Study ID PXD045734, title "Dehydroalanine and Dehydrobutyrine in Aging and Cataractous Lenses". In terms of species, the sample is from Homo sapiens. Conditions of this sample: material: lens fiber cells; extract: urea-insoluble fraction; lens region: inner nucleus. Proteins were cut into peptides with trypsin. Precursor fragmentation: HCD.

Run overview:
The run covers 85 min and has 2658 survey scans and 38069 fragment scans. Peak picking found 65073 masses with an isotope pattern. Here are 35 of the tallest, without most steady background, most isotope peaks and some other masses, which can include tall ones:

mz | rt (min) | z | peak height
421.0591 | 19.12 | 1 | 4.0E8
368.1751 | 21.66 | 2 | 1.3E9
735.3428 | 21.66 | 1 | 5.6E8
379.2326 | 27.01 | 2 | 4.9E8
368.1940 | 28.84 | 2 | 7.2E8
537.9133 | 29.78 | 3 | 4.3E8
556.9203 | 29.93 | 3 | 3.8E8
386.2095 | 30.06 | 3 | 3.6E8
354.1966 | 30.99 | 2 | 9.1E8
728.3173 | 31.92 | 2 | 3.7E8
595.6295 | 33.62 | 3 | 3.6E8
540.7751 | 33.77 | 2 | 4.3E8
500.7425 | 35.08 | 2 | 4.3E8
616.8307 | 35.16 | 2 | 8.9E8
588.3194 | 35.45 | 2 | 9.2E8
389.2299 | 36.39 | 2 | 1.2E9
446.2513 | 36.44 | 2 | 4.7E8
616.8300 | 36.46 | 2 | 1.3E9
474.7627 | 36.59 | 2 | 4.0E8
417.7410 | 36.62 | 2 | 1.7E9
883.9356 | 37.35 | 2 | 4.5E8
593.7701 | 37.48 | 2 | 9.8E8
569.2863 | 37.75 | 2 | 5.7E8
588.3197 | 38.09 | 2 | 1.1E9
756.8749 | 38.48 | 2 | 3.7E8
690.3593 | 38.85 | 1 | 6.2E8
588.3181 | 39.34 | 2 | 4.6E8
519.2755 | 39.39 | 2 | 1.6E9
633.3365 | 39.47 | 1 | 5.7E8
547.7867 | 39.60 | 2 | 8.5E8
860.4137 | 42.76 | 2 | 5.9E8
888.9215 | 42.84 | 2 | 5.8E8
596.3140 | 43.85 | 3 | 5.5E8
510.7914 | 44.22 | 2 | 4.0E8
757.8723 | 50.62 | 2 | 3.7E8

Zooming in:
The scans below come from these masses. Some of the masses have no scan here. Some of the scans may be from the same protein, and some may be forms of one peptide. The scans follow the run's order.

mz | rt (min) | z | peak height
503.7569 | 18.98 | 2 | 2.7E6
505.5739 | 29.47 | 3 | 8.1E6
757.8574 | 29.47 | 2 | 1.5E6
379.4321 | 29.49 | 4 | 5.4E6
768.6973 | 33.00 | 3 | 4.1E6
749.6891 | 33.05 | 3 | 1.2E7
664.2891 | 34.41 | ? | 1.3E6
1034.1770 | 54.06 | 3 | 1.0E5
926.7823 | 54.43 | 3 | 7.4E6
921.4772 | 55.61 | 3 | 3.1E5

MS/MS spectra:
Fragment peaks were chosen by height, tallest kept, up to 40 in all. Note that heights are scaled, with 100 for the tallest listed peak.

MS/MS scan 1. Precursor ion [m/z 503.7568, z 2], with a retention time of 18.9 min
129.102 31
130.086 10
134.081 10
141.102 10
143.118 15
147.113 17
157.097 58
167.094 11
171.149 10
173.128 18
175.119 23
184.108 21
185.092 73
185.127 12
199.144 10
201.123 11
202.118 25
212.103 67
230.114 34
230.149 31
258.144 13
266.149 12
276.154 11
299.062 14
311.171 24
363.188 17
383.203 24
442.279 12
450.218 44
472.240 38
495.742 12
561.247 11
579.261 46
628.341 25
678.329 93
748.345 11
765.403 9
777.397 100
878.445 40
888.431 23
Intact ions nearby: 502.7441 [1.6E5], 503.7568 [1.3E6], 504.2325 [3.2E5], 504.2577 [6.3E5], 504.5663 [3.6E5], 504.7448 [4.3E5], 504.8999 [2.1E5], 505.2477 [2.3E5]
Assignment: [Carbamidomethyl]-ATVVESSEK
Assignment confidence: 0.85
Protein: 14-3-3 protein gamma (YWHAG, P61981)
Fragment annotation: y1-H2O = 129.102 | y1-NH3 = 130.086 | y1 = 147.113 | internal VV-CO = 171.149 | internal TV-CO = 173.128 | internal VV = 199.144 | internal TV = 201.123 | a2 = 202.118 | b2-H2O = 212.103 | b2 = 230.114 | y2-H2O = 258.144 | y2 = 276.154 | b3-H2O = 311.171 | y3 = 363.188 | y4 = 450.218 | y5-H2O = 561.247 | y5 = 579.261 | y6 = 678.329 | y7 = 777.397 | y8 = 878.445

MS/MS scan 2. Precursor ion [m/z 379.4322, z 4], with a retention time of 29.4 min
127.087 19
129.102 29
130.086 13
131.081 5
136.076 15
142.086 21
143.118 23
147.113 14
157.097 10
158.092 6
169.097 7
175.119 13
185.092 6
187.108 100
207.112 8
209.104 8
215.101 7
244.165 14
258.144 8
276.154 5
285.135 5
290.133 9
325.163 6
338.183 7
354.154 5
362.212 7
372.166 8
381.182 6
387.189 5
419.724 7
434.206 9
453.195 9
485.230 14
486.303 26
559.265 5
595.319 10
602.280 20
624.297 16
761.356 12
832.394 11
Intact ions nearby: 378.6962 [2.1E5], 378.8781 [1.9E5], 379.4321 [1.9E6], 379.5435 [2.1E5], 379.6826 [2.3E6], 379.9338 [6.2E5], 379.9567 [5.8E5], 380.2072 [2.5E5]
Assignment: DVPSFHAHGYQEK
Assignment confidence: 0.99
Protein: Beta-crystallin B2 (CRYBB2, P43320)
Fragment annotation: y1-H2O = 129.102 | y1-NH3 = 130.086 | immonium Y = 136.076 | y1 = 147.113 | internal PS-CO = 157.097 | internal PS = 185.092 | a2 = 187.108 | internal HA = 209.104 | b2 = 215.101 | y2-H2O = 258.144 | y2 = 276.154 | internal FH = 285.135 | internal SFH-H2O = 354.154 | internal SFH = 372.166 | y6²⁺ = 381.182 | y3-NH3 = 387.189 | y11³⁺ = 434.206 | y8²⁺ = 485.230 | y10²⁺ = 602.280 | y5 = 624.297 | y6 = 761.356 | y7 = 832.394

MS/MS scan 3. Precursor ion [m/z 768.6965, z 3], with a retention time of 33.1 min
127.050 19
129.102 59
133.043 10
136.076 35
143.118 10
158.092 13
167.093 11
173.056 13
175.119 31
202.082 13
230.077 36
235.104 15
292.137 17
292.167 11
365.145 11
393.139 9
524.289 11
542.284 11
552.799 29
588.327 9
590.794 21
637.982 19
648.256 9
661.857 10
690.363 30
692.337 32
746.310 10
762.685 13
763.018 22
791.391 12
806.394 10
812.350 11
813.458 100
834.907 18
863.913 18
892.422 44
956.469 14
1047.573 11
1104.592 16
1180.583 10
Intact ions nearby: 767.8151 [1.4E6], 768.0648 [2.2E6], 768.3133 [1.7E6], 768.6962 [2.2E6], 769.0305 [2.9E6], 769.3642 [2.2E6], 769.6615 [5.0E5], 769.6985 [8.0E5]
Assignment: GDYK[Glutaryl]DSSDFGAPHPQVQSVR
Assignment confidence: 0.35
Protein: Beta-crystallin B2 (CRYBB2, P43320), if the peptide is right
Fragment annotation: immonium Y = 136.076 | y1-NH3 = 158.092 | b2 = 173.056 | y1 = 175.119 | y9²⁺ = 524.289 | y12²⁺ = 661.857 | b13²⁺ = 746.310 | parent-H2O³⁺ = 762.685 | parent-NH3³⁺ = 763.018 | y15²⁺ = 806.394 | y7 = 813.458 | y16²⁺ = 863.913 | y9 = 1047.573

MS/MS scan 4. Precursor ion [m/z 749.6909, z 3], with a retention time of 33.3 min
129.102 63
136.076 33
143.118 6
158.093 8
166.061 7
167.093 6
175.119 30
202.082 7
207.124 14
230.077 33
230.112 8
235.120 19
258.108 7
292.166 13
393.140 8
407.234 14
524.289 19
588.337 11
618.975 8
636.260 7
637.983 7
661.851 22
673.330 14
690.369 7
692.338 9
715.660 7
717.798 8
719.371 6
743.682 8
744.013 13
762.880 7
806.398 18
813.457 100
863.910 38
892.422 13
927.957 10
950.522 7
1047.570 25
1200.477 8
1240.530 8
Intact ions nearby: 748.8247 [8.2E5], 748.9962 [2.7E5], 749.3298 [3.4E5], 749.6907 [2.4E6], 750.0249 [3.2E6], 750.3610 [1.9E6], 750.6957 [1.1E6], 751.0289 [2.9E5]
Assignment: [Carbamidomethyl]-GDYKDSSDFGAPHPQVQSVR
Assignment confidence: 0.65
Alternatives: GD[Carbamidomethyl]YKDSSDFGAPHPQVQSVR (confidence 0.10)
Protein: Beta-crystallin B2 (CRYBB2, P43320), if the peptide is right
Fragment annotation (best match): immonium Y = 136.076 | y1-NH3 = 158.093 | y1 = 175.119 | a2 = 202.082 | internal PH-CO = 207.124 | b2 = 230.077 | internal PH = 235.120 | internal YK = 292.166 | b3 = 393.140 | y7²⁺ = 407.234 | y9²⁺ = 524.289 | y17³⁺ = 618.975 | b5 = 636.260 | y12²⁺ = 661.851 | y18³⁺ = 673.330 | b13²⁺ = 717.798 | y13²⁺ = 719.371 | parent-H2O³⁺ = 743.682 | parent-NH3³⁺ = 744.013 | y14²⁺ = 762.880 | y15²⁺ = 806.398 | y7 = 813.457 | y16²⁺ = 863.910 | y17²⁺ = 927.957 | y8 = 950.522 | y9 = 1047.570 | b11 = 1200.477

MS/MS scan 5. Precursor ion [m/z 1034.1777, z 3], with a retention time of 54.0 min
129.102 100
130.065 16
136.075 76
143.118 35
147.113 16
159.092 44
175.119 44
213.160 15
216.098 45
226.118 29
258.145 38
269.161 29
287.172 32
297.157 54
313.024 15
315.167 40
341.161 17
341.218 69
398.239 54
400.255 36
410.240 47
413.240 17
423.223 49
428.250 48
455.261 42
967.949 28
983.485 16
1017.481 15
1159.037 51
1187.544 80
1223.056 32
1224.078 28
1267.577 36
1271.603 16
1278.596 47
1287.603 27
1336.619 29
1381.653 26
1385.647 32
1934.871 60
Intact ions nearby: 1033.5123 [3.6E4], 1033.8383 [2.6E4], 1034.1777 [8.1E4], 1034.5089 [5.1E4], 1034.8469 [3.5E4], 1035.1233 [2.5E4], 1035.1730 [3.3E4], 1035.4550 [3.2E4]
Assignment: AGSVLVQAGPWVGYEQ[Deamidated]ANC[Carbamidomethyl]KGEQFVFEK at M+1
Assignment confidence: 0.90
Protein: Beta-crystallin B2 (CRYBB2, P43320)
Fragment annotation: y1-H2O = 129.102 | immonium Y = 136.075 | y1 = 147.113 | immonium W = 159.092 | internal VL = 213.160 | b3 = 216.098 | internal AGP = 226.118 | y2-H2O = 258.145 | a4 = 287.172 | b4-H2O = 297.157 | b4 = 315.167 | internal GPW = 341.161 | internal LVQ = 341.218 | a5 = 400.255 | b5-H2O = 410.240 | y3 = 423.223 | b5 = 428.250 | y16²⁺ = 967.949 | y8 = 983.485 | y17²⁺ = 1017.481 | y19²⁺ = 1159.037 | y20²⁺ = 1187.544 | y21²⁺ = 1223.056 | y10 = 1271.603 | y22-NH3²⁺ = 1278.596 | y23²⁺ = 1336.619 | y11 = 1385.647 | y16 = 1934.871

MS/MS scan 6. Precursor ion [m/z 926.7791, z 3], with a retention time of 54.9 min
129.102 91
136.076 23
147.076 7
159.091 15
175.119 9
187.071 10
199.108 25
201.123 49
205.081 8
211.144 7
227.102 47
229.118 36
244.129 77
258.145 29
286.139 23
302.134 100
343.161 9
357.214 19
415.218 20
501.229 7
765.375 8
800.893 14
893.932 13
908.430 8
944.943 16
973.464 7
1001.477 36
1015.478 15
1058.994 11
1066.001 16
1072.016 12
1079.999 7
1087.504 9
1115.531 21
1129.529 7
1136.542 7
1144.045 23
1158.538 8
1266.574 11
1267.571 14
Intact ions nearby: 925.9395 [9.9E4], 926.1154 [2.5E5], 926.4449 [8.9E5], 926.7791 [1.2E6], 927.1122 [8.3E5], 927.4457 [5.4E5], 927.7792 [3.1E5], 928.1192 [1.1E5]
Assignment: KDLYANNVMSGGTTMYP[Oxidation]GIADRMQK at M+1
Assignment confidence: 0.30
Alternatives: KDLYANNVMSGGTTM[Oxidation]YPGIADRMQK at M+1 (confidence 0.20); KDLYANNVM[Oxidation]SGGTTMYPGIADRMQK at M+1 (confidence 0.05)
Protein: Actin, alpha skeletal muscle (ACTA1, P68133), if the peptide is right
Fragment annotation (best match): y1-H2O = 129.102 | immonium Y = 136.076 | b2-NH3 = 227.102 | b2 = 244.129 | y2-NH3 = 258.145 | b3 = 357.214 | b19²⁺ = 1015.478 | y21²⁺ = 1129.529 | b10 = 1136.542 | y23²⁺ = 1267.571

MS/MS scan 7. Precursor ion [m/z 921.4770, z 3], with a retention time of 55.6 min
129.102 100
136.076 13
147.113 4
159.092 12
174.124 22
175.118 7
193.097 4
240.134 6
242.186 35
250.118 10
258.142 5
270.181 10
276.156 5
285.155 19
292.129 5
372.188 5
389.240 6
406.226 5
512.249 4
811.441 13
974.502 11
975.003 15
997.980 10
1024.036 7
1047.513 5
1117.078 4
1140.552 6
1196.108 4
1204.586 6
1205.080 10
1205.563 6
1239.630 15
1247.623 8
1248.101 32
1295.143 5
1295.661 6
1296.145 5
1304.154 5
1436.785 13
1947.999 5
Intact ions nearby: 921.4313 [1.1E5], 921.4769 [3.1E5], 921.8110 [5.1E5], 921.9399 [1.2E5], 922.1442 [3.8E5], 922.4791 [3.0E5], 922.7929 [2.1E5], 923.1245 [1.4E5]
Assignment: [Carbamidomethyl]-VQSGTWVGYQYPGYRGLQYLLEK
Assignment confidence: 0.35
Protein: Beta-crystallin B2 (CRYBB2, P43320), if the peptide is right
Fragment annotation: a1 = 129.102 | immonium Y = 136.076 | y1 = 147.113 | immonium W = 159.092 | y2-H2O = 258.142 | y2 = 276.156 | b2 = 285.155 | internal YQ = 292.129 | b3 = 372.188 | y3 = 389.240 | b5-H2O = 512.249 | y16²⁺ = 974.502 | y16²⁺ isotope = 975.003 | y17²⁺ = 1024.036 | y18²⁺ = 1117.078 | y20²⁺ = 1196.108 | y21²⁺ = 1239.630 | y22-NH3²⁺ = 1295.143 | y12 = 1436.785 | y16 = 1947.999

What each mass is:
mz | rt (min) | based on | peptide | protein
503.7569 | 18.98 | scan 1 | [Carbamidomethyl]-ATVVESSEK | YWHAG
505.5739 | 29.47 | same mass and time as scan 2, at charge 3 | DVPSFHAHGYQEK | CRYBB2
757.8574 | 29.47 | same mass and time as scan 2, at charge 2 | DVPSFHAHGYQEK | CRYBB2
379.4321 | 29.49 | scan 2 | DVPSFHAHGYQEK | CRYBB2
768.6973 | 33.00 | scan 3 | GDYK[Glutaryl]DSSDFGAPHPQVQSVR (only a guess) | CRYBB2, if the peptide is right
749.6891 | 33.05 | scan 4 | [Carbamidomethyl]-GDYKDSSDFGAPHPQVQSVR (uncertain) | CRYBB2, if the peptide is right
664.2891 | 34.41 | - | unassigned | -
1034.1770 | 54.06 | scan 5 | AGSVLVQAGPWVGYEQ[Deamidated]ANC[Carbamidomethyl]KGEQFVFEK at M+1 | CRYBB2
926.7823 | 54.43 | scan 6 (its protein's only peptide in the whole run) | KDLYANNVMSGGTTMYP[Oxidation]GIADRMQK at M+1 (only a guess) | ACTA1, if the peptide is right (rests on one peptide)
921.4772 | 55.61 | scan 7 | [Carbamidomethyl]-VQSGTWVGYQYPGYRGLQYLLEK (only a guess) | CRYBB2, if the peptide is right

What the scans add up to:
- Scans 2 and 5: 2 peptides of Beta-crystallin B2 (CRYBB2, P43320). These scans cover residues 49-76 and 128-140 of its 205 residues. Scans 3, 4 and 7 may belong here too.